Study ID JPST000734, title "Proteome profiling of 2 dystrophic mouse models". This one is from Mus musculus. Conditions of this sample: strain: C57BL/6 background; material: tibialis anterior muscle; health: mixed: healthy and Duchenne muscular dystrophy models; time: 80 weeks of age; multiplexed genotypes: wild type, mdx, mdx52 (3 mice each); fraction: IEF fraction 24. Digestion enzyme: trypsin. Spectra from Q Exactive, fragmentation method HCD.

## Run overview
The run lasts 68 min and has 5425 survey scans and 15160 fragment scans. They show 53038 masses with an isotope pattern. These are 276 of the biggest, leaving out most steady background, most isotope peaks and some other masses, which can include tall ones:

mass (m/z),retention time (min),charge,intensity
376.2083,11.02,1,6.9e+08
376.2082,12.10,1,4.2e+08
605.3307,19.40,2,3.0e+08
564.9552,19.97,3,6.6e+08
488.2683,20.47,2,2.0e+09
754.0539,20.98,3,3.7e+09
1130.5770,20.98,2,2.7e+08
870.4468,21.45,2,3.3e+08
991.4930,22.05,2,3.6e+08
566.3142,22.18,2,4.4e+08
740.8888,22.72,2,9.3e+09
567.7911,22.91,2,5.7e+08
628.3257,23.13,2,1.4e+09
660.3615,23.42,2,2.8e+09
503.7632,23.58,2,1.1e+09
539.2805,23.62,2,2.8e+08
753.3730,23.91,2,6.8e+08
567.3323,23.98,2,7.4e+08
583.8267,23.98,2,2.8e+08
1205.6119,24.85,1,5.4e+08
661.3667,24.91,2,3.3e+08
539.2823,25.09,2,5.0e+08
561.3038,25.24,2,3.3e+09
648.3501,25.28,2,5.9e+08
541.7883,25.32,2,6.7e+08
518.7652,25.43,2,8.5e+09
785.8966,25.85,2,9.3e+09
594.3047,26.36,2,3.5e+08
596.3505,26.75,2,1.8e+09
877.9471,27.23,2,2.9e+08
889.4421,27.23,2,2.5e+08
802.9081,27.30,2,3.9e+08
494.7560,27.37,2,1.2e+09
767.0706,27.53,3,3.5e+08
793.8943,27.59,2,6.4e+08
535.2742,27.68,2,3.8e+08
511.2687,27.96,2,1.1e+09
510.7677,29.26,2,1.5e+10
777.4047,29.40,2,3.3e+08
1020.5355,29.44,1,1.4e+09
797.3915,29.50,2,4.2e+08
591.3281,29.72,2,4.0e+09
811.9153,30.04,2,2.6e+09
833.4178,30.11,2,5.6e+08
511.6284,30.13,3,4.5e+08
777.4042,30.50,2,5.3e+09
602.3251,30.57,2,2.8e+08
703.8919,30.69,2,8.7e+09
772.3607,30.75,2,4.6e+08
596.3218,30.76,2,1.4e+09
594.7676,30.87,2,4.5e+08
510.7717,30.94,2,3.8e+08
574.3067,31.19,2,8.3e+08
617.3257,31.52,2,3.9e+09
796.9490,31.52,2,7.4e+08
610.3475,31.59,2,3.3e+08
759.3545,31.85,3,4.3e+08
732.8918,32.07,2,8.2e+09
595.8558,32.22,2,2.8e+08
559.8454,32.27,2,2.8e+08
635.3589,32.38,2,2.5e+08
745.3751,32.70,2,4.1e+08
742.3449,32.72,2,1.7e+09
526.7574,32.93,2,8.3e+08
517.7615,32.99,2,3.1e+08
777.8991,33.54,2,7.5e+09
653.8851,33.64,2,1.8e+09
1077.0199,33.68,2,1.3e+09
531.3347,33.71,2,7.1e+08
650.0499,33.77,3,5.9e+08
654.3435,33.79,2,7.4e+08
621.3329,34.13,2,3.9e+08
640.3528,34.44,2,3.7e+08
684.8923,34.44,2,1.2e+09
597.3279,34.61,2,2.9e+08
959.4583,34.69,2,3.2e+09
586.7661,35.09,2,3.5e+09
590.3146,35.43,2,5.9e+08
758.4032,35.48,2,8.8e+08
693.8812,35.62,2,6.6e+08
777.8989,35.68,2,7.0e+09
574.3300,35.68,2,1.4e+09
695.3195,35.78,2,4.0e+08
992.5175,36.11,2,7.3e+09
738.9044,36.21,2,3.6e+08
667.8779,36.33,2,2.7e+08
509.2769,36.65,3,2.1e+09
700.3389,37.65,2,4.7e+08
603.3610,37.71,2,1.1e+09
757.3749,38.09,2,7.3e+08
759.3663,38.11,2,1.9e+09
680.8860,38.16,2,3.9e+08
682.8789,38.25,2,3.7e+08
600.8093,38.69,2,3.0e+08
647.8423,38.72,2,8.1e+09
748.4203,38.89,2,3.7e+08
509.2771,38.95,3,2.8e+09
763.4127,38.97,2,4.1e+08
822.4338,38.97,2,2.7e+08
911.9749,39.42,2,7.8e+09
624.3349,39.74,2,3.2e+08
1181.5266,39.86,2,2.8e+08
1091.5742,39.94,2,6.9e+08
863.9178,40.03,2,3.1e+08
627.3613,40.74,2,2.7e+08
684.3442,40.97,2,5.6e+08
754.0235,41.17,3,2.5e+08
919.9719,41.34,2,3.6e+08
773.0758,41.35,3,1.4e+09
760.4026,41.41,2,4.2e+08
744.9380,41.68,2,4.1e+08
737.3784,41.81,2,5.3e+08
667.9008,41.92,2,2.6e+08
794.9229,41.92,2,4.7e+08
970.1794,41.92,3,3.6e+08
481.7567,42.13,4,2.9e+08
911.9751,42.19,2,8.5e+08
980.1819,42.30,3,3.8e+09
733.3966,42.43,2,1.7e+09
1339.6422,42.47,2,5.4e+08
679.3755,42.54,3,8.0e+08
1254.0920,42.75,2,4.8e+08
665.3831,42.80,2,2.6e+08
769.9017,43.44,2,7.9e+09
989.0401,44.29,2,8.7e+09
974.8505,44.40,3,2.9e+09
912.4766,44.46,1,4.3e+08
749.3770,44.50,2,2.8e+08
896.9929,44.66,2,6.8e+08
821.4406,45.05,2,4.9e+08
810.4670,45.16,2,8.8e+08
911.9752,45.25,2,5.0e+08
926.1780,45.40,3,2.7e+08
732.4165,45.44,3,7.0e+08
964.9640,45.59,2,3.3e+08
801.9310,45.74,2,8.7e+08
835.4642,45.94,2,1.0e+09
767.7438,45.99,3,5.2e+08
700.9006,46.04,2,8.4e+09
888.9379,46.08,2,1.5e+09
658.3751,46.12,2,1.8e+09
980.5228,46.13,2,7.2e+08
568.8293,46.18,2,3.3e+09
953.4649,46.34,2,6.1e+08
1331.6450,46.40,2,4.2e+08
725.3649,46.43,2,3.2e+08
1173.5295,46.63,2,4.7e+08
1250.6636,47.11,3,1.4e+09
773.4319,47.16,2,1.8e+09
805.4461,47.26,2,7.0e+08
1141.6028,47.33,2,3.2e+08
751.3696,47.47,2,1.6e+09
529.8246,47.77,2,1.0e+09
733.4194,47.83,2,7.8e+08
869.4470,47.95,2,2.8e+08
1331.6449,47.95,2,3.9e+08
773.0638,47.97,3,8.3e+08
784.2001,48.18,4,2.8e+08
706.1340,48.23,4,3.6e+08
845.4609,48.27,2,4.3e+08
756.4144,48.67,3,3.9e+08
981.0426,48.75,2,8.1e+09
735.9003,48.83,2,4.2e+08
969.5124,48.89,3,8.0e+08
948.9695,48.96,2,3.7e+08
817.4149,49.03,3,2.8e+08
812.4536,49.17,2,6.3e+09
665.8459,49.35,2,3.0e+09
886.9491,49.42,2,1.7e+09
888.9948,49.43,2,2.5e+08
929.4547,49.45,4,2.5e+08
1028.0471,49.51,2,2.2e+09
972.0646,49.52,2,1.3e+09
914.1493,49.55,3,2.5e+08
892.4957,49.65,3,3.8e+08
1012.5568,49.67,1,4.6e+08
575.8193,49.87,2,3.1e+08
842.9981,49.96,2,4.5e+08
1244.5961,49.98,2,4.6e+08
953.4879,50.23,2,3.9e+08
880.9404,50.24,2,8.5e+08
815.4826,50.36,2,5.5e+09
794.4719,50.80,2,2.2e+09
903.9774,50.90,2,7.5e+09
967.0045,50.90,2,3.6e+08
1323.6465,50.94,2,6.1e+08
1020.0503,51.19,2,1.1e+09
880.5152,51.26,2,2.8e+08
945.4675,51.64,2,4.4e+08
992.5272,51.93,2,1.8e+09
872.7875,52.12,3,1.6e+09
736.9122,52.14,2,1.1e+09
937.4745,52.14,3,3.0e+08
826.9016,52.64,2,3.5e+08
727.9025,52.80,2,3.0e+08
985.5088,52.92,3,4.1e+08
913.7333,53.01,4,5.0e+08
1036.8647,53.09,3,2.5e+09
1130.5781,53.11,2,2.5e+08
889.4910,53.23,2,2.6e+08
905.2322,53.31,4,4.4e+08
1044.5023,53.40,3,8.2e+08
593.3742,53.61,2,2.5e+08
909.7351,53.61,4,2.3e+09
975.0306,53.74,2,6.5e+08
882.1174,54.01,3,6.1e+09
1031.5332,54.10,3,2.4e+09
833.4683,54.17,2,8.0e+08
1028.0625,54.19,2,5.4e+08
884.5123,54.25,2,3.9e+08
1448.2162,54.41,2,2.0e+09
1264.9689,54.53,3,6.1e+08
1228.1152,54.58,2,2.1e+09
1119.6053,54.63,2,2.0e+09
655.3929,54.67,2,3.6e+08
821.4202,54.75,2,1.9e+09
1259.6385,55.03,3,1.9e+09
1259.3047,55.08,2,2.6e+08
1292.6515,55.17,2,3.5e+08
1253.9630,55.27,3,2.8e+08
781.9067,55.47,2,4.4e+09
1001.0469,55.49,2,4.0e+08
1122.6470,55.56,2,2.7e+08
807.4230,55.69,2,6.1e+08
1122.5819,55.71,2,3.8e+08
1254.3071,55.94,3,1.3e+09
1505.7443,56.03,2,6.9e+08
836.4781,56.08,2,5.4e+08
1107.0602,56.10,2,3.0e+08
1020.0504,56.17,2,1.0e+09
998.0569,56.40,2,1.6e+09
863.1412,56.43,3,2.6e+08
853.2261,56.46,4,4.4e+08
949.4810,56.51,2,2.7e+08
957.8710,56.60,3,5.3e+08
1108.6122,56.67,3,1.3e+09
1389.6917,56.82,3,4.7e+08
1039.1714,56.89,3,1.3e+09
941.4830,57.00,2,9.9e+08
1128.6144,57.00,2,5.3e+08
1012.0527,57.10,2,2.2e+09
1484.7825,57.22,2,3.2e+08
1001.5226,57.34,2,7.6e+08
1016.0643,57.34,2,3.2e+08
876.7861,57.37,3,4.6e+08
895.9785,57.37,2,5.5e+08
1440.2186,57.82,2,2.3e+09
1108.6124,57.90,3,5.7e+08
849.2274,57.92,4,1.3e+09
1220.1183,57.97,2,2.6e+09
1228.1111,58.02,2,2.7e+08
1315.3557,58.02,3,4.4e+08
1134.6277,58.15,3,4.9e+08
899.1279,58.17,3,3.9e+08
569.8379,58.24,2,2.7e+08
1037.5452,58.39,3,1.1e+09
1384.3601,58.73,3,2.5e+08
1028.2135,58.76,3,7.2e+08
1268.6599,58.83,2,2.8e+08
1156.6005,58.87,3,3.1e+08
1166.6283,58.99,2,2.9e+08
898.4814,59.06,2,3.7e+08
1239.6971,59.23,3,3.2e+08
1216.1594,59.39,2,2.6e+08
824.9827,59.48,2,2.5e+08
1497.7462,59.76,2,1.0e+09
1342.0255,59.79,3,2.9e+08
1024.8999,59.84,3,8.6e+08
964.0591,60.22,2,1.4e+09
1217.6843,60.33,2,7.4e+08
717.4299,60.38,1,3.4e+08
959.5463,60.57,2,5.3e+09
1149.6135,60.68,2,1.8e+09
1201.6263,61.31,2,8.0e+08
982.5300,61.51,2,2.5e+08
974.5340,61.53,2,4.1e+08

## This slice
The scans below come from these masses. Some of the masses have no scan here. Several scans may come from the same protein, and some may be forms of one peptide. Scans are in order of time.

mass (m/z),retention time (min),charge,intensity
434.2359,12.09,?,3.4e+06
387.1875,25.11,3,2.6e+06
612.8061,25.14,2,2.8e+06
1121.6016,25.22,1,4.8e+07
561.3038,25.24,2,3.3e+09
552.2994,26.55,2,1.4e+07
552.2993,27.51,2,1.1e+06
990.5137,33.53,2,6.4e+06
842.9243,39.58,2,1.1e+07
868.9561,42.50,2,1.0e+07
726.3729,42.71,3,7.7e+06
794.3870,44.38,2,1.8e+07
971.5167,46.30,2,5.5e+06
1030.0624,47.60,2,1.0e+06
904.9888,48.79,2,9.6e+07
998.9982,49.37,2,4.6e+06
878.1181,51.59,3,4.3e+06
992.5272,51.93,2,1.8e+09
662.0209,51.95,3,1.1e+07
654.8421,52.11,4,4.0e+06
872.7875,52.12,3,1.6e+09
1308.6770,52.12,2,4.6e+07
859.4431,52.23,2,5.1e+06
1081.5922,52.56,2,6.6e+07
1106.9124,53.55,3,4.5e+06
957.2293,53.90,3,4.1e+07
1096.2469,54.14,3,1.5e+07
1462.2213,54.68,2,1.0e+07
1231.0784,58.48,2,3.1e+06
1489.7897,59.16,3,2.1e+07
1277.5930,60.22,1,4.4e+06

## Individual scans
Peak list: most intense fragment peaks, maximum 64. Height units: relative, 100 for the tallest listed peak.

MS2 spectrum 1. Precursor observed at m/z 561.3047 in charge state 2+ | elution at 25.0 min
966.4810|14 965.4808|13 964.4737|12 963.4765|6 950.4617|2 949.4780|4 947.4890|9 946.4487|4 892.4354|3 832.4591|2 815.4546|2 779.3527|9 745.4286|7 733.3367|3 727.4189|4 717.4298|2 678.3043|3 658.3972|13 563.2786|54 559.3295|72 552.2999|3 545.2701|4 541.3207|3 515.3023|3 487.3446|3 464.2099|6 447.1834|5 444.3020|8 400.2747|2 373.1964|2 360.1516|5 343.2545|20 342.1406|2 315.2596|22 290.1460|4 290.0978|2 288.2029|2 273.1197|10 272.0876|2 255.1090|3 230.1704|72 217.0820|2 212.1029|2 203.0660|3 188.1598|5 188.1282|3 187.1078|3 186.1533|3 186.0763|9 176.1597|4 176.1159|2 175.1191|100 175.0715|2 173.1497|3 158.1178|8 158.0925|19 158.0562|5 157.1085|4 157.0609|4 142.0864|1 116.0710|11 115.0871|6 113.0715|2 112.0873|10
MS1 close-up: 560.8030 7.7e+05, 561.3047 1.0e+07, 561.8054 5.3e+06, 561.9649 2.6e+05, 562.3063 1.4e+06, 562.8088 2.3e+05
Sequence: (tmt)-ITDVSSDR
P(correct): 0.99
Other possibilities: nothing close
Ions assigned:
175.1191,y1
290.1460,y2
464.2099,y4
563.2786,y5
678.3043,y6
779.3527,y7
343.2545,b1
444.3020,b2
559.3295,b3
658.3972,b4
745.4286,b5
832.4591,b6
947.4890,b7
157.1085,y1-H2O
158.0925,y1-NH3
273.1197,y2-NH3
360.1516,y3-NH3
447.1834,y4-NH3
545.2701,y5-H2O
541.3207,b3-H2O
727.4189,b5-H2O
315.2596,a1
717.4298,a5
552.2999,precursor-H2O(2+)
157.0609,int. SS-H2O
175.0715,int. SS
187.1078,int. VS
203.0660,int. SD
217.0820,int. TD
272.0876,int. SSD-H2O
290.0978,int. SSD
112.0873,imm R-NH3
230.1704,cleaved tag

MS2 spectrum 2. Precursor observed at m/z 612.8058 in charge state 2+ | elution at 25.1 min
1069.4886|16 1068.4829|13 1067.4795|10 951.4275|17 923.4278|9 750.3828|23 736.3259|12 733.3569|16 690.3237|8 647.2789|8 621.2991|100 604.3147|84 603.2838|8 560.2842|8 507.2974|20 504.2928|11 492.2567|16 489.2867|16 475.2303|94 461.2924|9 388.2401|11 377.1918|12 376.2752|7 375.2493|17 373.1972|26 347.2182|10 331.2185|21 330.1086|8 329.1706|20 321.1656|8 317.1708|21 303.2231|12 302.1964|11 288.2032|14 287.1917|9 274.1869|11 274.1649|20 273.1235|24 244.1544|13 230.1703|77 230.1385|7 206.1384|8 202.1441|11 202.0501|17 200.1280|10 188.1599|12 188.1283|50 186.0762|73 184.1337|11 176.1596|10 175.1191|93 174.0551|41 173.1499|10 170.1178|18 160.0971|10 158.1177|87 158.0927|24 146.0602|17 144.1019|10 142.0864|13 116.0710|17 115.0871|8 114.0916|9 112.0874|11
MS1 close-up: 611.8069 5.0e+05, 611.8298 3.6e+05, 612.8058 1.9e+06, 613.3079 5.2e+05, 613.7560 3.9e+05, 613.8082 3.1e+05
Sequence: (tmt)-TGTDEW(diox)VR
P(correct): 0.90
Other possibilities: nothing close
Ions assigned:
175.1191,y1
274.1869,y2
492.2567,y3
621.2991,y4
736.3259,y5
331.2185,b1
388.2401,b2
489.2867,b3
604.3147,b4
733.3569,b5
951.4275,b6
158.0927,y1-NH3
475.2303,y3-NH3
603.2838,y4-H2O
303.2231,a1
461.2924,a3
923.4278,a6
112.0874,imm R-NH3
230.1703,cleaved tag

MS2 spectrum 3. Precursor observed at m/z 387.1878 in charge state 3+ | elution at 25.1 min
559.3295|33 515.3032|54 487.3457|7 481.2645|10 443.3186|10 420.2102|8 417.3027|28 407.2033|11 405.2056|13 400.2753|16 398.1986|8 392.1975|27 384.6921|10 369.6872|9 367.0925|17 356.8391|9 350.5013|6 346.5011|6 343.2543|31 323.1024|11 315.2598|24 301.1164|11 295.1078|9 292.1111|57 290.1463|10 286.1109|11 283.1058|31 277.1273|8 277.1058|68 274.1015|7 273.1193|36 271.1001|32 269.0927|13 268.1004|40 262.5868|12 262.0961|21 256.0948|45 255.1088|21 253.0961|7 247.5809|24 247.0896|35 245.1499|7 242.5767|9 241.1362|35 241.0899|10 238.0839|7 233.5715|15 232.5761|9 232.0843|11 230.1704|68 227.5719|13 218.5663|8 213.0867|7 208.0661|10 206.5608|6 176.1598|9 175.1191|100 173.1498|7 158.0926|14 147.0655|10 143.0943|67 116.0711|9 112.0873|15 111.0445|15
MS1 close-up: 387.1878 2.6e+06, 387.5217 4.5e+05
Compared with scan 1, this peptide measures about 37.95 Da heavier. The peaks in common include scan 1's b1, b3 and y1.
Sequence: (tmt)-ITDVSSDR and a calcium ion in place of two protons (+37.947 Da), position not fixed by the fragments
P(correct): 0.85
Other possibilities: nothing close
Ions assigned:
175.1191,y1
208.0661,y3(2+)
301.1164,y5(2+)
343.2543,b1
559.3295,b3
158.0926,y1-NH3
242.5767,y4-H2O(2+)
292.1111,y5-H2O(2+)
315.2598,a1
112.0873,imm R-NH3
230.1704,cleaved tag

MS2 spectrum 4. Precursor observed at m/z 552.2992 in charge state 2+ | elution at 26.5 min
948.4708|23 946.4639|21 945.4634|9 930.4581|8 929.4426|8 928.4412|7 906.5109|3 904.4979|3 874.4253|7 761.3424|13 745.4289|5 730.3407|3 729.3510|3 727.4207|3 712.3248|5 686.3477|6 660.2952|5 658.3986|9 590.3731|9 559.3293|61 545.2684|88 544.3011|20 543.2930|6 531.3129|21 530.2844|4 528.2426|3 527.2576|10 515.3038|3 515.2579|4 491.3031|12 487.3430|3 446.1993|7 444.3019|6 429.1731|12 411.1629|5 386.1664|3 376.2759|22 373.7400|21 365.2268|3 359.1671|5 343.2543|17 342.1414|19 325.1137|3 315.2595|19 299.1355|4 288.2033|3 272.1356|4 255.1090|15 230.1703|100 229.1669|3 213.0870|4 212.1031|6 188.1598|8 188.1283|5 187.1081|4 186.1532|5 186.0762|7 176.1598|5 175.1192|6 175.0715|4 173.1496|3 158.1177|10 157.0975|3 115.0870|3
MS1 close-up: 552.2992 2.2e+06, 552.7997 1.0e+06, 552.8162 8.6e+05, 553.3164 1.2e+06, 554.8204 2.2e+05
Compared with scan 1, this peptide measures about 18.01 Da lighter. Shared peaks include that scan's b1, b2, b3, b4, b5 and y1. Shifted by that mass: that scan's y2 to 272.1356, y4 to 446.1993, y5 to 545.2684, y6 to 660.2952, y7 to 761.3424.
Sequence: (tmt)-ITDVSSD(-h2o)R
P(correct): 0.90
Other possibilities: nothing close
Ions assigned:
175.1192,y1
272.1356,y2
359.1671,y3
446.1993,y4
545.2684,y5
660.2952,y6
761.3424,y7
343.2543,b1
444.3019,b2
559.3293,b3
658.3986,b4
745.4289,b5
255.1090,y2-NH3
342.1414,y3-NH3
429.1731,y4-NH3
527.2576,y5-H2O
528.2426,y5-NH3
727.4207,b5-H2O
315.2595,a1
543.2930,precursor-H2O(2+)
175.0715,int. SS
187.1081,int. VS
230.1703,cleaved tag

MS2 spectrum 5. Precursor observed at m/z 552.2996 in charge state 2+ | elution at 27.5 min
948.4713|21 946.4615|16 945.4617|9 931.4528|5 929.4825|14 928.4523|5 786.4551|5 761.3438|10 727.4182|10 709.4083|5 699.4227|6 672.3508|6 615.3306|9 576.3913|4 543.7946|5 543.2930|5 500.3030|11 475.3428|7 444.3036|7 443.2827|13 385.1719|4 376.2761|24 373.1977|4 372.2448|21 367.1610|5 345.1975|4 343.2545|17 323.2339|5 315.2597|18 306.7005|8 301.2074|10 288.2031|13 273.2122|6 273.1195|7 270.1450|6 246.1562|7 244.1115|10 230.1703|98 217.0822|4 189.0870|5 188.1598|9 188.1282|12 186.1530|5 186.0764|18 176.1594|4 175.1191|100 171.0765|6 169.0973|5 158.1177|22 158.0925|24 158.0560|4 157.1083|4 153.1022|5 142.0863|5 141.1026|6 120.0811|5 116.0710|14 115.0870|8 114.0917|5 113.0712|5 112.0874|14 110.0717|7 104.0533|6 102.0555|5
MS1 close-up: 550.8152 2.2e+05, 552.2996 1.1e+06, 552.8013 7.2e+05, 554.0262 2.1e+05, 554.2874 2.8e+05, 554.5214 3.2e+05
The same precursor as scan 4. A modification may sit on another residue here, which would move the fragments between the two sites. The peaks in common include that scan's b1, b2, y1 and y7.
Sequence: (tmt)-ITD(-h2o)VSSDR
P(correct): 0.65
Other possibilities: (tmt)-ITDVS(-h2o)SDR - 0.15
Ions assigned, taking the likeliest candidate:
175.1191,y1
761.3438,y7
343.2545,b1
444.3036,b2
727.4182,b5
929.4825,b7
157.1083,y1-H2O
158.0925,y1-NH3
273.1195,y2-NH3
709.4083,b5-H2O
315.2597,a1
699.4227,a5
543.2930,precursor-H2O(2+)
385.1719,int. TD(-h2o)VS
112.0874,imm R-NH3
230.1703,cleaved tag
543.7946,precursor-H2O(2+) isotope

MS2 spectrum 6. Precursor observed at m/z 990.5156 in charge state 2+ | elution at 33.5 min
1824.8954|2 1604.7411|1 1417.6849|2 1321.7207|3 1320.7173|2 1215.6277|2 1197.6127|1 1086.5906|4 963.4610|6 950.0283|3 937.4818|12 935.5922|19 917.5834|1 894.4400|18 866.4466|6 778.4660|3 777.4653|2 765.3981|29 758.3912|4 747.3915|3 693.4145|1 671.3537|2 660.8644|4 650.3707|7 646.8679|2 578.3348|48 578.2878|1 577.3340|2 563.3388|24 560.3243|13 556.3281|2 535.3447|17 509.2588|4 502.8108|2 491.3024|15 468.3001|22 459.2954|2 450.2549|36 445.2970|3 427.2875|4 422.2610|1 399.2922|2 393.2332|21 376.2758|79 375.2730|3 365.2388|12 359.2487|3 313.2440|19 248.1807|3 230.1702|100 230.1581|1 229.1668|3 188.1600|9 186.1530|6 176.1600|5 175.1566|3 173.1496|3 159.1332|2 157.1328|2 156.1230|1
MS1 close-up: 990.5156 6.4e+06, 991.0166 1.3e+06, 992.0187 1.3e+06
Sequence: (tmt)-YGISDEC(triox)K(tmt)SDK(tmt)
P(correct): 0.90
Other possibilities: nothing close
Ions assigned:
376.2758,y1
491.3024,y2
578.3348,y3
935.5922,y4
1086.5906,y5
1215.6277,y6
1417.6849,y8
393.2332,b1
450.2549,b2
563.3388,b3
650.3707,b4
765.3981,b5
894.4400,b6
1604.7411,b10
359.2487,y1-NH3
560.3243,y3-H2O
917.5834,y4-H2O
1197.6127,y6-H2O
747.3915,b5-H2O
365.2388,a1
422.2610,a2
535.3447,a3
866.4466,a6
427.2875,int. K(tmt)S-H2O
445.2970,int. K(tmt)S
509.2588,int. C(triox)K(tmt)
230.1702,cleaved tag

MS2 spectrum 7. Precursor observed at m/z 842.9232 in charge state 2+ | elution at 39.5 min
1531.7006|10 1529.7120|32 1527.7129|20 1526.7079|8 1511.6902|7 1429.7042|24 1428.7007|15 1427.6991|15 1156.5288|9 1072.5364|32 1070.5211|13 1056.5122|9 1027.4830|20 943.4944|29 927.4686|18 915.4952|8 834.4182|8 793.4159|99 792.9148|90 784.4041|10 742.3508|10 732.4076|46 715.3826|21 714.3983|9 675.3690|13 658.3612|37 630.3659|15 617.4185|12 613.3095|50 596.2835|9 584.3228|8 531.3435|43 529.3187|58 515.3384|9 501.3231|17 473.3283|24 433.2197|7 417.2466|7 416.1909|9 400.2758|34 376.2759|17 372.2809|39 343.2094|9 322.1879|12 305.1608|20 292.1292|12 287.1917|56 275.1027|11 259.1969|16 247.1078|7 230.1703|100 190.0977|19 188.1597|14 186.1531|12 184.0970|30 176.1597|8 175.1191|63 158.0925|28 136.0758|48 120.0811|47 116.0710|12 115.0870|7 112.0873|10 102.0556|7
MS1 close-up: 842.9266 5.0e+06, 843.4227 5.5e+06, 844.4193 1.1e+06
Sequence: (tmt)-GLEEGK(succ)EYQFR
P(correct): 0.90
Other possibilities: nothing close
Ions assigned:
175.1191,y1
322.1879,y2
613.3095,y4
742.3508,y5
1027.4830,y7
1156.5288,y8
287.1917,b1
400.2758,b2
529.3187,b3
658.3612,b4
715.3826,b5
943.4944,b6
1072.5364,b7
158.0925,y1-NH3
305.1608,y2-NH3
433.2197,y3-NH3
596.2835,y4-NH3
259.1969,a1
372.2809,a2
501.3231,a3
630.3659,a4
915.4952,a6
292.1292,int. YQ
102.0556,imm E
112.0873,imm R-NH3
120.0811,imm F
136.0758,imm Y
230.1703,cleaved tag

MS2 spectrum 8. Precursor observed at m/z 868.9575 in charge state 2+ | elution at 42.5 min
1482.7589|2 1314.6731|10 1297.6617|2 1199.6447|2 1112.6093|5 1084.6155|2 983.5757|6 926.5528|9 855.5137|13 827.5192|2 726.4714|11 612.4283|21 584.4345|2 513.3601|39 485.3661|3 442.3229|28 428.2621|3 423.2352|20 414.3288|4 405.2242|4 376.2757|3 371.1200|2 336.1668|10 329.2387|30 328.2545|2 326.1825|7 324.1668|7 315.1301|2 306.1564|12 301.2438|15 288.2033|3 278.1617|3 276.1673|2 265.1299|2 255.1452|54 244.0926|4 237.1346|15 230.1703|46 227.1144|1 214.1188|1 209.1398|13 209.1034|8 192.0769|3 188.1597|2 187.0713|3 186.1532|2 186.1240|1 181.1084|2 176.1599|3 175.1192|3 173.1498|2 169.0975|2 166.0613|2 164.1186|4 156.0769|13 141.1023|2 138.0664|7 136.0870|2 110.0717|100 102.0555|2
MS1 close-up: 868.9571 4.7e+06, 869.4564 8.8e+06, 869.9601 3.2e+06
Sequence: (tmt)-VLAVNEAGESDPAHV
P(correct): 0.99
Other possibilities: nothing close
Ions assigned:
255.1452,y2
326.1825,y3
423.2352,y4
329.2387,b1
442.3229,b2
513.3601,b3
612.4283,b4
726.4714,b5
855.5137,b6
926.5528,b7
983.5757,b8
1112.6093,b9
1199.6447,b10
1314.6731,b11
1482.7589,b13
237.1346,y2-H2O
405.2242,y4-H2O
301.2438,a1
414.3288,a2
485.3661,a3
584.4345,a4
827.5192,a6
1084.6155,a9
141.1023,int. PA-CO
169.0975,int. PA
181.1084,int. AH-CO
186.1240,int. VN-CO
187.0713,int. GE
209.1034,int. AH
214.1188,int. VN
244.0926,int. NE
306.1564,int. PAH
315.1301,int. NEA
102.0555,imm E
110.0717,imm H
230.1703,cleaved tag

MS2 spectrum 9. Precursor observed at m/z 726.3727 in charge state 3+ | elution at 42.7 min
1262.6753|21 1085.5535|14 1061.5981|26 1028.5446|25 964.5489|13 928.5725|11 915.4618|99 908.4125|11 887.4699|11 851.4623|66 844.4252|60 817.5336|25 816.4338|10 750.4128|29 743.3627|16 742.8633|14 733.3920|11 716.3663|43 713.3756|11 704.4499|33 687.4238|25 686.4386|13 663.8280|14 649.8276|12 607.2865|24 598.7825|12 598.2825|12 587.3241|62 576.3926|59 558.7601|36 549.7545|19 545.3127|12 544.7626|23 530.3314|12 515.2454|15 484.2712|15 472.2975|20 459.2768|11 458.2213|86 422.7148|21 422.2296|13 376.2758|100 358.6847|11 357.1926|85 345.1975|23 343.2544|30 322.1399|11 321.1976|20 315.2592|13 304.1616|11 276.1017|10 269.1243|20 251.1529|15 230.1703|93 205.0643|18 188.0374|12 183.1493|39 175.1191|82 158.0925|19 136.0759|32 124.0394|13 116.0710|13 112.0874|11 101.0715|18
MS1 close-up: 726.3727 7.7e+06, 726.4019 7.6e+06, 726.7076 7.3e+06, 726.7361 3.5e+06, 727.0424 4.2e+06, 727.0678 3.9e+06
Sequence: (tmt)-DRPDSDGGSPITGYLIER
P(correct): 0.99
Other possibilities: nothing close
Ions assigned:
175.1191,y1
304.1616,y2
530.3314,y4
750.4128,y6
851.4623,y7
964.5489,y8
1061.5981,y9
1262.6753,y12
345.1975,b1
251.1529,b2(2+)
713.3756,b4
357.1926,b4(2+)
458.2213,b6(2+)
515.2454,b8(2+)
558.7601,b9(2+)
607.2865,b10(2+)
663.8280,b11(2+)
742.8633,b13(2+)
158.0925,y1-NH3
733.3920,y6-NH3
484.2712,b2-NH3
549.7545,b9-H2O(2+)
598.2825,b10-H2O(2+)
322.1399,int. TGY
112.0874,imm R-NH3
136.0759,imm Y
230.1703,cleaved tag
598.7825,b10-H2O(2+) isotope
743.3627,b13(2+) isotope

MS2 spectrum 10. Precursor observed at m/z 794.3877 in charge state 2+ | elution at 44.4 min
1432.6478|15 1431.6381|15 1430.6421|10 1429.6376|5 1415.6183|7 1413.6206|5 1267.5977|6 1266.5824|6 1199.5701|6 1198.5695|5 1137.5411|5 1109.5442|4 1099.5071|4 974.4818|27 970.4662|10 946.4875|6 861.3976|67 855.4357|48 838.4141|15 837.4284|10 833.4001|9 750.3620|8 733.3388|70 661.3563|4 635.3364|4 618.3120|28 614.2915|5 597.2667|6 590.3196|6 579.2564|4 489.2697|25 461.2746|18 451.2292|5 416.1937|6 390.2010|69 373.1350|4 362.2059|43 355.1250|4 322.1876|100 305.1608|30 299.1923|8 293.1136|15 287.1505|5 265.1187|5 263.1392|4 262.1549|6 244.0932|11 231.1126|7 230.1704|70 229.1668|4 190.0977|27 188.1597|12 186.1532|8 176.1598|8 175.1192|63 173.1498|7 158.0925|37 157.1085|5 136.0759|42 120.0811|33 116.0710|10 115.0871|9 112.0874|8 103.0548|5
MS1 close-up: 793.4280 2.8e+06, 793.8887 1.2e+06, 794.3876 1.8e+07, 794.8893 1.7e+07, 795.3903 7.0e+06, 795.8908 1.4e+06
Sequence: (tmt)-C(cam)VEN(deam)QIYEFR
P(correct): 0.99
Other possibilities: nothing close
Ions assigned:
175.1192,y1
322.1876,y2
451.2292,y3
614.2915,y4
855.4357,y6
970.4662,y7
1099.5071,y8
1198.5695,y9
390.2010,b1
489.2697,b2
618.3120,b3
733.3388,b4
861.3976,b5
974.4818,b6
1137.5411,b7
1266.5824,b8
157.1085,y1-H2O
158.0925,y1-NH3
305.1608,y2-NH3
597.2667,y4-NH3
837.4284,y6-H2O
838.4141,y6-NH3
362.2059,a1
461.2746,a2
590.3196,a3
833.4001,a5
946.4875,a6
1109.5442,a7
244.0932,int. N(deam)Q
265.1187,int. YE-CO
293.1136,int. YE
355.1250,int. EN(deam)Q-H2O
373.1350,int. EN(deam)Q
112.0874,imm R-NH3
120.0811,imm F
136.0759,imm Y
230.1704,cleaved tag
1199.5701,y9 isotope

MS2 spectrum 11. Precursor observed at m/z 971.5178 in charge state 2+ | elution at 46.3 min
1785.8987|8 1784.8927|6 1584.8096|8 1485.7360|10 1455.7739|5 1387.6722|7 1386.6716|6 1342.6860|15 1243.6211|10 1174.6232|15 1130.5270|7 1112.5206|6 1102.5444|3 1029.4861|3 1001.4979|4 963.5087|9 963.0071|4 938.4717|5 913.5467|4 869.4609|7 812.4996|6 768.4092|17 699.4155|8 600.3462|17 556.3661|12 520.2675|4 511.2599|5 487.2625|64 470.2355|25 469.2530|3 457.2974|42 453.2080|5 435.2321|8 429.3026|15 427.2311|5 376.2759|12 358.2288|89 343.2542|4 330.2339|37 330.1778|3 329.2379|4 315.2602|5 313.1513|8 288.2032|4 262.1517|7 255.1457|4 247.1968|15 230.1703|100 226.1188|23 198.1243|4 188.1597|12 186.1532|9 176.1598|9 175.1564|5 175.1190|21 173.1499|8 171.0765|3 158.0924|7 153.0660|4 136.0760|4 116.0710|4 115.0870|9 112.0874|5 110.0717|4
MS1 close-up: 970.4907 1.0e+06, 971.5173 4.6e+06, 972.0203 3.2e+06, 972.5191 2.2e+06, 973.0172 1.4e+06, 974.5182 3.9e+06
Sequence: (tmt)-QVVD(-h2o)DTC(cam)TLVIPQSR
P(correct): 0.45
Other possibilities: (tmt)-QVVDD(-h2o)TC(cam)TLVIPQSR - 0.45
Ions assigned, taking the likeliest candidate:
175.1190,y1
262.1517,y2
487.2625,y4
600.3462,y5
699.4155,y6
812.4996,y7
913.5467,y8
1174.6232,y10
1386.6716,y12
1485.7360,y13
1584.8096,y14
358.2288,b1
457.2974,b2
556.3661,b3
768.4092,b5
869.4609,b6
1029.4861,b7
1130.5270,b8
1243.6211,b9
1342.6860,b10
1455.7739,b11
158.0924,y1-NH3
469.2530,y4-H2O
470.2355,y4-NH3
1112.5206,b8-H2O
330.2339,a1
429.3026,a2
1001.4979,a7
1102.5444,a8
963.0071,precursor-NH3(2+)
198.1243,int. PQ-CO
226.1188,int. PQ
313.1513,int. PQS
112.0874,imm R-NH3
230.1703,cleaved tag
963.5087,precursor-NH3(2+) isotope
1387.6722,y12 isotope

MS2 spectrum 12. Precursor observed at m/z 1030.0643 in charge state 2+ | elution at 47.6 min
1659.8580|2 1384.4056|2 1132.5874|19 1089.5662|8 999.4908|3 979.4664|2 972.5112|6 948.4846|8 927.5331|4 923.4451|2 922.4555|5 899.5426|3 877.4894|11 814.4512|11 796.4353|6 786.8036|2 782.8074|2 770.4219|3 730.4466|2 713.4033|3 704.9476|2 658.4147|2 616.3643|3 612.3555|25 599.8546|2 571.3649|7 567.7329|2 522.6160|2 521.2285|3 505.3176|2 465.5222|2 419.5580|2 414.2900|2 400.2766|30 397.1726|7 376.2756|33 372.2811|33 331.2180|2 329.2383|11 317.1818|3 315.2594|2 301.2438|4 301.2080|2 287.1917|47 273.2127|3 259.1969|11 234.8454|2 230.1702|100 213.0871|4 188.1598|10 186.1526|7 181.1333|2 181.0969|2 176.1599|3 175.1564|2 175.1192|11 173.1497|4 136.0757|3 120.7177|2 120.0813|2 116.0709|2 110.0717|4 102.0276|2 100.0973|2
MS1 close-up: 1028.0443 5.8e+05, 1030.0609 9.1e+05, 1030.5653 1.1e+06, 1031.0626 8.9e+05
Sequence: (tmt)-GLPDTTIPIEC(cam)QEK(tmt)
P(correct): 0.99
Other possibilities: nothing close
Ions assigned:
376.2756,y1
505.3176,y2
922.4555,y5
1132.5874,y7
1659.8580,y12
287.1917,b1
400.2766,b2
612.3555,b4
713.4033,b5
814.4512,b6
927.5331,b7
796.4353,b6-H2O
259.1969,a1
372.2811,a2
899.5426,a7
213.0871,int. PD
230.1702,cleaved tag

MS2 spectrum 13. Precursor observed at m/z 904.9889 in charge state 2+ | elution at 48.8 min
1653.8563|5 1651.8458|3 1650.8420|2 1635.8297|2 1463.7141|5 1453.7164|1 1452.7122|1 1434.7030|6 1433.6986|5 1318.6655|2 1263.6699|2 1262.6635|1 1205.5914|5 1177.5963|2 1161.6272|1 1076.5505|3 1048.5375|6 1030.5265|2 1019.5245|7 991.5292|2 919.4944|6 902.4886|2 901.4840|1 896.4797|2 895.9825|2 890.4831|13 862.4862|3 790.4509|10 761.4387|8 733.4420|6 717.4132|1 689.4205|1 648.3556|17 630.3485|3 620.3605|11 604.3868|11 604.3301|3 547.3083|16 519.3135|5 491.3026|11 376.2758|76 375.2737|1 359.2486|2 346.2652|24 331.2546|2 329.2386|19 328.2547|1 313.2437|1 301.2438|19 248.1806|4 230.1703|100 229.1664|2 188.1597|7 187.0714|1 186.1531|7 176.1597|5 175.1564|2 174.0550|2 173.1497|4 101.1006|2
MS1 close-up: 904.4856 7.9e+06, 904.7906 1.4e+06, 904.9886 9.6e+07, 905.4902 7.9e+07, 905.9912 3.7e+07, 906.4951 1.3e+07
Sequence: (tmt)-VW(diox)TIEEGELDK(tmt)
P(correct): 0.90
Other possibilities: nothing close
Ions assigned:
376.2758,y1
491.3026,y2
604.3868,y3
790.4509,y5
919.4944,y6
1048.5375,y7
1161.6272,y8
1262.6635,y9
329.2386,b1
547.3083,b2
648.3556,b3
761.4387,b4
890.4831,b5
1019.5245,b6
1076.5505,b7
1205.5914,b8
1318.6655,b9
1433.6986,b10
359.2486,y1-NH3
901.4840,y6-H2O
1030.5265,y7-H2O
1463.7141,y10-NH3
630.3485,b3-H2O
301.2438,a1
519.3135,a2
620.3605,a3
733.4420,a4
862.4862,a5
991.5292,a6
1177.5963,a8
895.9825,precursor-H2O(2+)
896.4797,precursor-NH3(2+)
187.0714,int. EG
230.1703,cleaved tag
1263.6699,y9 isotope
1434.7030,b10 isotope

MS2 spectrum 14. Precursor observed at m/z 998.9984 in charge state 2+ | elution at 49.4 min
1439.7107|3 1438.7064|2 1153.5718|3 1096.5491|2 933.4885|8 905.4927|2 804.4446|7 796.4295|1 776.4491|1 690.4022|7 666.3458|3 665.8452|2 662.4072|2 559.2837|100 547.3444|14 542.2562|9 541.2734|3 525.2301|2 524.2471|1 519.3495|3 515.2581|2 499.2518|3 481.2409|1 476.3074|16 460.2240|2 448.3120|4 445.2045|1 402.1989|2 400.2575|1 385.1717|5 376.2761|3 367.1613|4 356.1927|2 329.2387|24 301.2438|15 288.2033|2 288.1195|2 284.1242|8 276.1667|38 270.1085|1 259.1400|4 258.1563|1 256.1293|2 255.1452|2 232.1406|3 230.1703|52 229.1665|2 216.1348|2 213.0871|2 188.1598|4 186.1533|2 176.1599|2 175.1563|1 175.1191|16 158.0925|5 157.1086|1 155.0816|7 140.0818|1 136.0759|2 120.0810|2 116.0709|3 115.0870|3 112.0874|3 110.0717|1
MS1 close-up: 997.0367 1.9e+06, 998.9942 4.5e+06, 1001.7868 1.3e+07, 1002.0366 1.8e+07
Sequence: (tmt)-VFAE(me)NEYGIGDPGETR
P(correct): 0.90
Other possibilities: nothing close
Ions assigned:
175.1191,y1
276.1667,y2
559.2837,y5
329.2387,b1
476.3074,b2
547.3444,b3
690.4022,b4
804.4446,b5
933.4885,b6
1096.5491,b7
1153.5718,b8
1438.7064,b11
157.1086,y1-H2O
158.0925,y1-NH3
258.1563,y2-H2O
259.1400,y2-NH3
445.2045,y4-NH3
541.2734,y5-H2O
542.2562,y5-NH3
301.2438,a1
448.3120,a2
519.3495,a3
662.4072,a4
776.4491,a5
905.4927,a6
155.0816,int. PG
213.0871,int. DP
270.1085,int. GDP
284.1242,int. PGE
288.1195,int. GET
385.1717,int. PGET
112.0874,imm R-NH3
120.0810,imm F
136.0759,imm Y
230.1703,cleaved tag
1439.7107,b11 isotope

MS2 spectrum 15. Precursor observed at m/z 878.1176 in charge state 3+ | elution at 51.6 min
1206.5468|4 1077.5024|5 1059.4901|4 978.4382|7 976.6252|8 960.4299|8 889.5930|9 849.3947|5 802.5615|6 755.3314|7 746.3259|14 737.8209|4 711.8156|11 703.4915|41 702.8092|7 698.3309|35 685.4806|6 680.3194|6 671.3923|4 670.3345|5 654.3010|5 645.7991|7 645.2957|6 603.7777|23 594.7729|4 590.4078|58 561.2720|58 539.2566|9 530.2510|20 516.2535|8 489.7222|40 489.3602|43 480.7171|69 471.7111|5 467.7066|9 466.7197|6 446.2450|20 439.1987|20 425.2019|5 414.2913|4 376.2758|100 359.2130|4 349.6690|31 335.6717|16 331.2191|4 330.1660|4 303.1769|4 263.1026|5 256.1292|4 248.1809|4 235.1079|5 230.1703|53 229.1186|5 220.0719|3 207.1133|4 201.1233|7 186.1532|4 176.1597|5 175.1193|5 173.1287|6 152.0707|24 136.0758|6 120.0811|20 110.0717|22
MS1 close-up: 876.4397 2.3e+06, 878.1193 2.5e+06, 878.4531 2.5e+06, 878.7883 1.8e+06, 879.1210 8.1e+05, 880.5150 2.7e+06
Sequence: no confident match

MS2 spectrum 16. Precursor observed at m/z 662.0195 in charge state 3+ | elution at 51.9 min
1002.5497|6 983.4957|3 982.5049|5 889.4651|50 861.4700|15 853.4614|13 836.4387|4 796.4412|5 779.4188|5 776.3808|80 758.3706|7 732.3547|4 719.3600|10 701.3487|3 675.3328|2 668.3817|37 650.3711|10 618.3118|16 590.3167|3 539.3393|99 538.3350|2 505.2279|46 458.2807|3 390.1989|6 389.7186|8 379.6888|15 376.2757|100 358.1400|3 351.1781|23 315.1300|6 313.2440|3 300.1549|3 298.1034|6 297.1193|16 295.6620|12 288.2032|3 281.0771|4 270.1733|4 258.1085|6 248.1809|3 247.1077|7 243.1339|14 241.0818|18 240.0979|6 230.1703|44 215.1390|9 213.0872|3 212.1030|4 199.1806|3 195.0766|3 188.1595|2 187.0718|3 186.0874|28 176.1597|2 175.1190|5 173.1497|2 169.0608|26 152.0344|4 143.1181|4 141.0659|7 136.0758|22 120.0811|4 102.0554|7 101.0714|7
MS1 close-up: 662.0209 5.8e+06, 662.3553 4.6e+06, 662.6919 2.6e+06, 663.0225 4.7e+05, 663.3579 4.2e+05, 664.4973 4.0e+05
Sequence: (tmt)-C(cam)DITGLIEGQEYK(tmt)
P(correct): 0.99
Other possibilities: nothing close
Ions assigned:
376.2757,y1
539.3393,y2
270.1733,y2(2+)
668.3817,y3
796.4412,y4
853.4614,y5
982.5049,y6
390.1989,b1
505.2279,b2
618.3118,b3
719.3600,b4
776.3808,b5
889.4651,b6
1002.5497,b7
650.3711,y3-H2O
779.4188,y4-NH3
389.7186,y4-H2O(2+)
836.4387,y5-NH3
701.3487,b4-H2O
758.3706,b5-H2O
590.3167,a3
861.4700,a6
169.0608,int. EG-H2O
186.0874,int. GQ
187.0718,int. EG
215.1390,int. IT
240.0979,int. QE-H2O
243.1339,int. IE
258.1085,int. QE
297.1193,int. EGQ-H2O
300.1549,int. IEG
315.1300,int. EGQ
101.0714,imm Q
102.0554,imm E
136.0758,imm Y
230.1703,cleaved tag

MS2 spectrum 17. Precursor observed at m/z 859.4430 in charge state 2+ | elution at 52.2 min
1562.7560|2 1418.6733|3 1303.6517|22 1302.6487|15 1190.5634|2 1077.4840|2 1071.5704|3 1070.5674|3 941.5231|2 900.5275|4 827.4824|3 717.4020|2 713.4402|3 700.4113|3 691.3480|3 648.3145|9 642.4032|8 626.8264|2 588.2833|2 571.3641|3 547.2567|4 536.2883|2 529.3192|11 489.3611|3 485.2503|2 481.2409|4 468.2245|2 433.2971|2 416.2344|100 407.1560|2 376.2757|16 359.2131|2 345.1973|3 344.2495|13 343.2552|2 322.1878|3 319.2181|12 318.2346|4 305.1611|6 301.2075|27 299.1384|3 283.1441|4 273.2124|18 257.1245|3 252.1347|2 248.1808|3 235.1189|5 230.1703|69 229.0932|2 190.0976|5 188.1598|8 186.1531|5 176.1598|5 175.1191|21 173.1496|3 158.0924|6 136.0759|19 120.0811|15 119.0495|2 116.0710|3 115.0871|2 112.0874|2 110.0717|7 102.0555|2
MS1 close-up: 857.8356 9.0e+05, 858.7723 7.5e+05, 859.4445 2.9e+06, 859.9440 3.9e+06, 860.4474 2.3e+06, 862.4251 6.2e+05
Sequence: (tmt)-AN(deam)LLANNEYYFR
P(correct): 0.99
Other possibilities: nothing close
Ions assigned:
175.1191,y1
322.1878,y2
485.2503,y3
648.3145,y4
1302.6487,y10
301.2075,b1
416.2344,b2
529.3192,b3
642.4032,b4
713.4402,b5
827.4824,b6
941.5231,b7
1070.5674,b8
158.0924,y1-NH3
305.1611,y2-NH3
468.2245,y3-NH3
273.2124,a1
229.0932,int. NN
407.1560,int. NEY
102.0555,imm E
112.0874,imm R-NH3
120.0811,imm F
136.0759,imm Y
230.1703,cleaved tag
1071.5704,b8 isotope
1303.6517,y10 isotope

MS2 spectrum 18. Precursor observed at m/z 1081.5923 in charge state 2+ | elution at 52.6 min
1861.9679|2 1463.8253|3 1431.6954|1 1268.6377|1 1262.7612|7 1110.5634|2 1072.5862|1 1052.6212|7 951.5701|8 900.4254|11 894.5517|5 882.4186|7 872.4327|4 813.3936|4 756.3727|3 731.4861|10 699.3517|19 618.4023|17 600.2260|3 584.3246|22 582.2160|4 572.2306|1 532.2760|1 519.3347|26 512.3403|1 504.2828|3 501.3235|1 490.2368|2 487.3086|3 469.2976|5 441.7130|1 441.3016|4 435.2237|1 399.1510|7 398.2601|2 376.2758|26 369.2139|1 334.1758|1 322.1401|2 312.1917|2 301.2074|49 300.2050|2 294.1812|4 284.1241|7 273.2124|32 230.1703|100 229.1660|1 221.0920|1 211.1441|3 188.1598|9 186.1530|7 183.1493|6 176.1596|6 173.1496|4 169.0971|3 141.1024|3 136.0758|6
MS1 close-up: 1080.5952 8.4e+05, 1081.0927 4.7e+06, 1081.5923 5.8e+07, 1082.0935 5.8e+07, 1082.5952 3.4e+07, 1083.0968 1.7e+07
Sequence: (tmt)-APADDGGSPITGYLVE(me)K(tmt)
P(correct): 0.90
Other possibilities: nothing close
Ions assigned:
376.2758,y1
519.3347,y2
618.4023,y3
731.4861,y4
894.5517,y5
951.5701,y6
1052.6212,y7
1262.7612,y9
1463.8253,y12
1861.9679,y16
301.2074,b1
398.2601,b2
469.2976,b3
584.3246,b4
699.3517,b5
756.3727,b6
813.3936,b7
900.4254,b8
1110.5634,b10
1268.6377,b12
1431.6954,b13
501.3235,y2-H2O
882.4186,b8-H2O
273.2124,a1
441.3016,a3
872.4327,a8
1072.5862,precursor-H2O(2+)
141.1024,int. PA-CO
169.0971,int. PA
183.1493,int. PI-CO
211.1441,int. PI
221.0920,int. GY
284.1241,int. PAD
294.1812,int. PIT-H2O
312.1917,int. PIT
322.1401,int. TGY
334.1758,int. GYL
369.2139,int. PITG
399.1510,int. PADD
435.2237,int. ITGY
532.2760,int. PITGY
136.0758,imm Y
230.1703,cleaved tag

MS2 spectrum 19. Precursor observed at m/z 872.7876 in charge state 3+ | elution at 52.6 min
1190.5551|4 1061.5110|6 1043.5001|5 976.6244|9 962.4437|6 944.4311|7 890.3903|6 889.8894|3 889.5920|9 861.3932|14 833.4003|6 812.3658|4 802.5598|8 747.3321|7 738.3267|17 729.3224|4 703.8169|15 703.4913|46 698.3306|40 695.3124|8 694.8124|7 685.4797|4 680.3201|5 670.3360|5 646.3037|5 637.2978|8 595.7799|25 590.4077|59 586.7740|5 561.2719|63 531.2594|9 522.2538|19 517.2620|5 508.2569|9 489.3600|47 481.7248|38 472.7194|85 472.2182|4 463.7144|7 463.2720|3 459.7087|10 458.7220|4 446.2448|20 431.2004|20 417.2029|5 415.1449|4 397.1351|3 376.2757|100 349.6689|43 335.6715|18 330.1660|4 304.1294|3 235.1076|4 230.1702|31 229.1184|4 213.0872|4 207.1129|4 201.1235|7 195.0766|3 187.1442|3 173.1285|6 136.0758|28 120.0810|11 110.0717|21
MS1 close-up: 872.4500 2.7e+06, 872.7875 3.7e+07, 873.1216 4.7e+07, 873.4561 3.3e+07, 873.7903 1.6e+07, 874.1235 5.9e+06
Sequence: (tmt)-TDDHYTVETDSFSSVLTIK(tmt)
P(correct): 0.99
Other possibilities: nothing close
Ions assigned:
376.2757,y1
489.3600,y2
590.4077,y3
703.4913,y4
802.5598,y5
889.5920,y6
976.6244,y7
446.2448,b2
561.2719,b3
698.3306,b4
349.6689,b4(2+)
861.3932,b5
431.2004,b5(2+)
962.4437,b6
481.7248,b6(2+)
1061.5110,b7
531.2594,b7(2+)
1190.5551,b8
595.7799,b8(2+)
646.3037,b9(2+)
703.8169,b10(2+)
747.3321,b11(2+)
685.4797,y4-H2O
680.3201,b4-H2O
944.4311,b6-H2O
472.7194,b6-H2O(2+)
1043.5001,b7-H2O
522.2538,b7-H2O(2+)
586.7740,b8-H2O(2+)
637.2978,b9-H2O(2+)
694.8124,b10-H2O(2+)
738.3267,b11-H2O(2+)
670.3360,a4
833.4003,a5
173.1285,int. TV-CO
201.1235,int. TV
207.1129,int. SF-CO
229.1184,int. VE
235.1076,int. SF
330.1660,int. TVE
110.0717,imm H
120.0810,imm F
136.0758,imm Y
230.1702,cleaved tag
695.3124,b10-H2O(2+) isotope

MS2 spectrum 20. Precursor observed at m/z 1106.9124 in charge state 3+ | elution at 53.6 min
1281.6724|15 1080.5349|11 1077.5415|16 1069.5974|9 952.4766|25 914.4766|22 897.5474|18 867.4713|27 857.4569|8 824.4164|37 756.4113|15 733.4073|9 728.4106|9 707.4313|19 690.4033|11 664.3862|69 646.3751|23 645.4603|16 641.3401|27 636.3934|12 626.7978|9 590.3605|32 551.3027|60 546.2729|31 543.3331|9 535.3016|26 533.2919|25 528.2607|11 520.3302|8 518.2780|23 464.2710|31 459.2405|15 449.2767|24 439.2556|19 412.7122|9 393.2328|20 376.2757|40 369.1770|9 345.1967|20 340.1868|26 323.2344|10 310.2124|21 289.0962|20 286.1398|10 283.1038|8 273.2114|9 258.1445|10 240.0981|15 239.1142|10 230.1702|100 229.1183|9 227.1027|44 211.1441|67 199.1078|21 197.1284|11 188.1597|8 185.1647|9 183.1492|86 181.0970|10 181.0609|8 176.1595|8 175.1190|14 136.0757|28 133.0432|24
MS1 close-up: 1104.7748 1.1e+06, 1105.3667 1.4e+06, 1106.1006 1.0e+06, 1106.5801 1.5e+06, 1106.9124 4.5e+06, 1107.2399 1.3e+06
Sequence: (tmt)-DGGSPITGYLVEYQEEGDK(tmt)DW(diox)IK(tmt)
P(correct): 0.40
Other possibilities: nothing close
Ions assigned:
376.2757,y1
707.4313,y3
590.3605,y5(2+)
345.1967,b1
459.2405,b3
546.2729,b4
756.4113,b6
857.4569,b7
914.4766,b8
1077.5415,b9
690.4033,y3-NH3
528.2607,b4-H2O
518.2780,a4
728.4106,a6
136.0757,imm Y
230.1702,cleaved tag

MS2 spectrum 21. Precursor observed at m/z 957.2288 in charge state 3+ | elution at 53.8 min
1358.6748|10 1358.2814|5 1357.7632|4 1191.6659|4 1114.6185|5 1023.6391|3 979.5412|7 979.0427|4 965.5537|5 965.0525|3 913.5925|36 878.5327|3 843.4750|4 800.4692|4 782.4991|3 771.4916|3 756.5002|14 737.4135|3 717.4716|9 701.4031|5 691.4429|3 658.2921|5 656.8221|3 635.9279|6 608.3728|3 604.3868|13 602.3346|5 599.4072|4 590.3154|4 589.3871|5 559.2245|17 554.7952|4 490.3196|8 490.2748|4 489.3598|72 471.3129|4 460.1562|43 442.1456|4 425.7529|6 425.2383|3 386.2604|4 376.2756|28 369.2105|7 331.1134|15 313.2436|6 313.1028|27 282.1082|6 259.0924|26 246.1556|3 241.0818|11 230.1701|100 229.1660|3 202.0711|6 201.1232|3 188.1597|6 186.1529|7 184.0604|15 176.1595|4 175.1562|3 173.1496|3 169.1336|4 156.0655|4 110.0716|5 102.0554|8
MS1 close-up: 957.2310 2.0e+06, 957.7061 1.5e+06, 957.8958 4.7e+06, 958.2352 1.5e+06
Sequence: (tmt)-TEEVVVK(succ)EDLQK(tmt)PVLDLK(tmt)
P(correct): 0.40
Other possibilities: nothing close
Ions assigned:
376.2756,y1
489.3598,y2
604.3868,y3
717.4716,y4
913.5925,y6
635.9279,y7(2+)
756.5002,y9(2+)
878.5327,y11(2+)
1114.6185,b7
979.0427,b12(2+)
691.4429,y8-NH3(2+)
425.2383,int. PVLD
599.4072,int. LQK(tmt)
102.0554,imm E
230.1701,cleaved tag
979.5412,b12(2+) isotope

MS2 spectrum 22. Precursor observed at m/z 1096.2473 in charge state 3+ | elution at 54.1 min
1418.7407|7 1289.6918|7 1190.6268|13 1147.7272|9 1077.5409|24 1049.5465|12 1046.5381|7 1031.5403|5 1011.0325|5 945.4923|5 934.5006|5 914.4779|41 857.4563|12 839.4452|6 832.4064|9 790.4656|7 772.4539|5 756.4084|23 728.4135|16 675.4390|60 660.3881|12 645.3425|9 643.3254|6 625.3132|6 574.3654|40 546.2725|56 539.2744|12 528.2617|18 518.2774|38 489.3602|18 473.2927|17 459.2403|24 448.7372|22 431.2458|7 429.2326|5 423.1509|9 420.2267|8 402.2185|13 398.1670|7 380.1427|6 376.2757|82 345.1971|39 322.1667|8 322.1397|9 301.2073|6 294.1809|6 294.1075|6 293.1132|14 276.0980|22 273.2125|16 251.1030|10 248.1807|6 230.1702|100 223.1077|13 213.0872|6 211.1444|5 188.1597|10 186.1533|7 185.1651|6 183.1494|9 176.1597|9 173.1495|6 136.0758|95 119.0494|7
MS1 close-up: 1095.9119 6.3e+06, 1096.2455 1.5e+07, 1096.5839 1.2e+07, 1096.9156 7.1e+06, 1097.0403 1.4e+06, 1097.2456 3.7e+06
Sequence: (tmt)-DGGSPITGYLVEYQEEGDK(tmt)DWIK(tmt)
P(correct): 0.99
Other possibilities: nothing close
Ions assigned:
376.2757,y1
489.3602,y2
675.4390,y3
790.4656,y4
1147.7272,y5
574.3654,y5(2+)
660.3881,y7(2+)
345.1971,b1
402.2185,b2
459.2403,b3
546.2725,b4
643.3254,b5
756.4084,b6
857.4563,b7
914.4779,b8
1077.5409,b9
1190.6268,b10
1289.6918,b11
1418.7407,b12
772.4539,y4-H2O
528.2617,b4-H2O
625.3132,b5-H2O
839.4452,b7-H2O
431.2458,a3
518.2774,a4
728.4135,a6
1049.5465,a9
183.1494,int. PI-CO
211.1444,int. PI
293.1132,int. EY
322.1397,int. TGY
473.2927,int. DK(tmt)
645.3425,int. GDK(tmt)D
136.0758,imm Y
230.1702,cleaved tag

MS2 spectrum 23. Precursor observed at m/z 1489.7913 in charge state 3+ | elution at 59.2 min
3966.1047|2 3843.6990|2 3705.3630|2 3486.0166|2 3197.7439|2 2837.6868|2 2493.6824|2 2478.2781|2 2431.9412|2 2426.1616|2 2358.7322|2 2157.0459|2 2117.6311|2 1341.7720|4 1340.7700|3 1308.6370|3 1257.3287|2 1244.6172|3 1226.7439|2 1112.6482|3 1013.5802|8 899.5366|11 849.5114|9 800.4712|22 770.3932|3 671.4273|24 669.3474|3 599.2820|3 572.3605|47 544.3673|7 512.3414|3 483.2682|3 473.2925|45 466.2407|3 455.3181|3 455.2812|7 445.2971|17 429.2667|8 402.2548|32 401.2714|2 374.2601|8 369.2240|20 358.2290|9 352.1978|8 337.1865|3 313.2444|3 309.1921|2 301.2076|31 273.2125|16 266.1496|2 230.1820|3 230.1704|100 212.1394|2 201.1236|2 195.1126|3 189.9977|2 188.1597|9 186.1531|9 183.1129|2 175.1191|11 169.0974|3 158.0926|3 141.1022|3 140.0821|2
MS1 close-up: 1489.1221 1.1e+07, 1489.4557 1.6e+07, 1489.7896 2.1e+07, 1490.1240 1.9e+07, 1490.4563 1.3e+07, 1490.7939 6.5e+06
Sequence: (tmt)-ATAVVEVNVLDK(tmt)PGPPAAFDITDVTNESC(cam)LLTWNPPR via the M+2 peak
P(correct): 0.90
Other possibilities: nothing close
Ions assigned:
175.1191,y1
369.2240,y3
483.2682,y4
669.3474,y5
770.3932,y6
301.2076,b1
402.2548,b2
473.2925,b3
572.3605,b4
671.4273,b5
800.4712,b6
899.5366,b7
1013.5802,b8
1112.6482,b9
1340.7700,b11
849.5114,b12(2+)
158.0926,y1-NH3
352.1978,y3-NH3
466.2407,y4-NH3
455.2812,b3-H2O
273.2125,a1
374.2601,a2
445.2971,a3
544.3673,a4
141.1022,int. PA-CO
169.0974,int. PA
183.1129,int. VT-H2O
195.1126,int. PP
201.1236,int. VT
266.1496,int. PPA
337.1865,int. PPAA
455.3181,int. K(tmt)P
512.3414,int. K(tmt)PG
599.2820,int. PPAAFD
230.1704,cleaved tag
1341.7720,b11 isotope

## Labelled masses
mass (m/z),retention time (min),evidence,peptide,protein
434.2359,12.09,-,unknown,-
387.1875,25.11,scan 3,"(tmt)-ITDVSSDR and a calcium ion in place of two protons (+37.947 Da), position not fixed by the fragments",Ttn
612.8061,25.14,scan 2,(tmt)-TGTDEW(diox)VR,Ttn
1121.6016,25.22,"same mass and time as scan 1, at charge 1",(tmt)-ITDVSSDR,Ttn
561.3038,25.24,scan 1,(tmt)-ITDVSSDR,Ttn
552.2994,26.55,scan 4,(tmt)-ITDVSSD(-h2o)R,Ttn
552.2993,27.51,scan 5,(tmt)-ITD(-h2o)VSSDR (uncertain),"Ttn, if the peptide is right"
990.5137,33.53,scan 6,(tmt)-YGISDEC(triox)K(tmt)SDK(tmt),Ttn
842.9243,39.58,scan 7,(tmt)-GLEEGK(succ)EYQFR,Ttn
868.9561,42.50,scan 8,(tmt)-VLAVNEAGESDPAHV,Ttn
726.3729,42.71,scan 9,(tmt)-DRPDSDGGSPITGYLIER,Ttn
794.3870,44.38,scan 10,(tmt)-C(cam)VEN(deam)QIYEFR,Ttn
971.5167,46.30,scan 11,(tmt)-QVVD(-h2o)DTC(cam)TLVIPQSR (site uncertain),Ttn
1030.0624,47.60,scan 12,(tmt)-GLPDTTIPIEC(cam)QEK(tmt),Ttn
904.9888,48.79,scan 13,(tmt)-VW(diox)TIEEGELDK(tmt),Ttn
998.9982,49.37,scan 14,(tmt)-VFAE(me)NEYGIGDPGETR,Ttn
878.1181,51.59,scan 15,unknown,-
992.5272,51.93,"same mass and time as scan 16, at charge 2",(tmt)-C(cam)DITGLIEGQEYK(tmt),Ttn
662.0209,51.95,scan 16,(tmt)-C(cam)DITGLIEGQEYK(tmt),Ttn
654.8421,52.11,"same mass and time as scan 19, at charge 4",(tmt)-TDDHYTVETDSFSSVLTIK(tmt),Ttn
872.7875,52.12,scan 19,(tmt)-TDDHYTVETDSFSSVLTIK(tmt),Ttn
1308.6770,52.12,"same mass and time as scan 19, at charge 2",(tmt)-TDDHYTVETDSFSSVLTIK(tmt),Ttn
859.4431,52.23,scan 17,(tmt)-AN(deam)LLANNEYYFR,Ttn
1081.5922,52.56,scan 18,(tmt)-APADDGGSPITGYLVE(me)K(tmt),Ttn
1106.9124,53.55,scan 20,(tmt)-DGGSPITGYLVEYQEEGDK(tmt)DW(diox)IK(tmt) (only a guess),"Ttn, if the peptide is right"
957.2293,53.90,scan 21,(tmt)-TEEVVVK(succ)EDLQK(tmt)PVLDLK(tmt) (only a guess),"Ttn, if the peptide is right"
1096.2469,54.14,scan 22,(tmt)-DGGSPITGYLVEYQEEGDK(tmt)DWIK(tmt),Ttn
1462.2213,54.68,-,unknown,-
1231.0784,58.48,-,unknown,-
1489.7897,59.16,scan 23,(tmt)-ATAVVEVNVLDK(tmt)PGPPAAFDITDVTNESC(cam)LLTWNPPR via the M+2 peak,Ttn
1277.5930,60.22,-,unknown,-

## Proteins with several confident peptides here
- Scans 1, 2, 3, 4, 6, 7, 8, 9, 10, 11, 12, 13, 14, 16, 17, 18, 19, 22 and 23: 17 peptides of Titin (Ttn, A2ASS6). These scans cover residues 15561-15597, 15814-15821, 16432-16442, 16926-16936, 17043-17055, 17368-17378, 17962-17976, 18978-18992, 19225-19247, 19280-19293, 19342-19360, 19851-19862, 19954-19963, 20094-20101, 20902-20919, 21299-21315 and 21649-21664 of its 35213 residues. Scans 5, 20 and 21 may belong here too.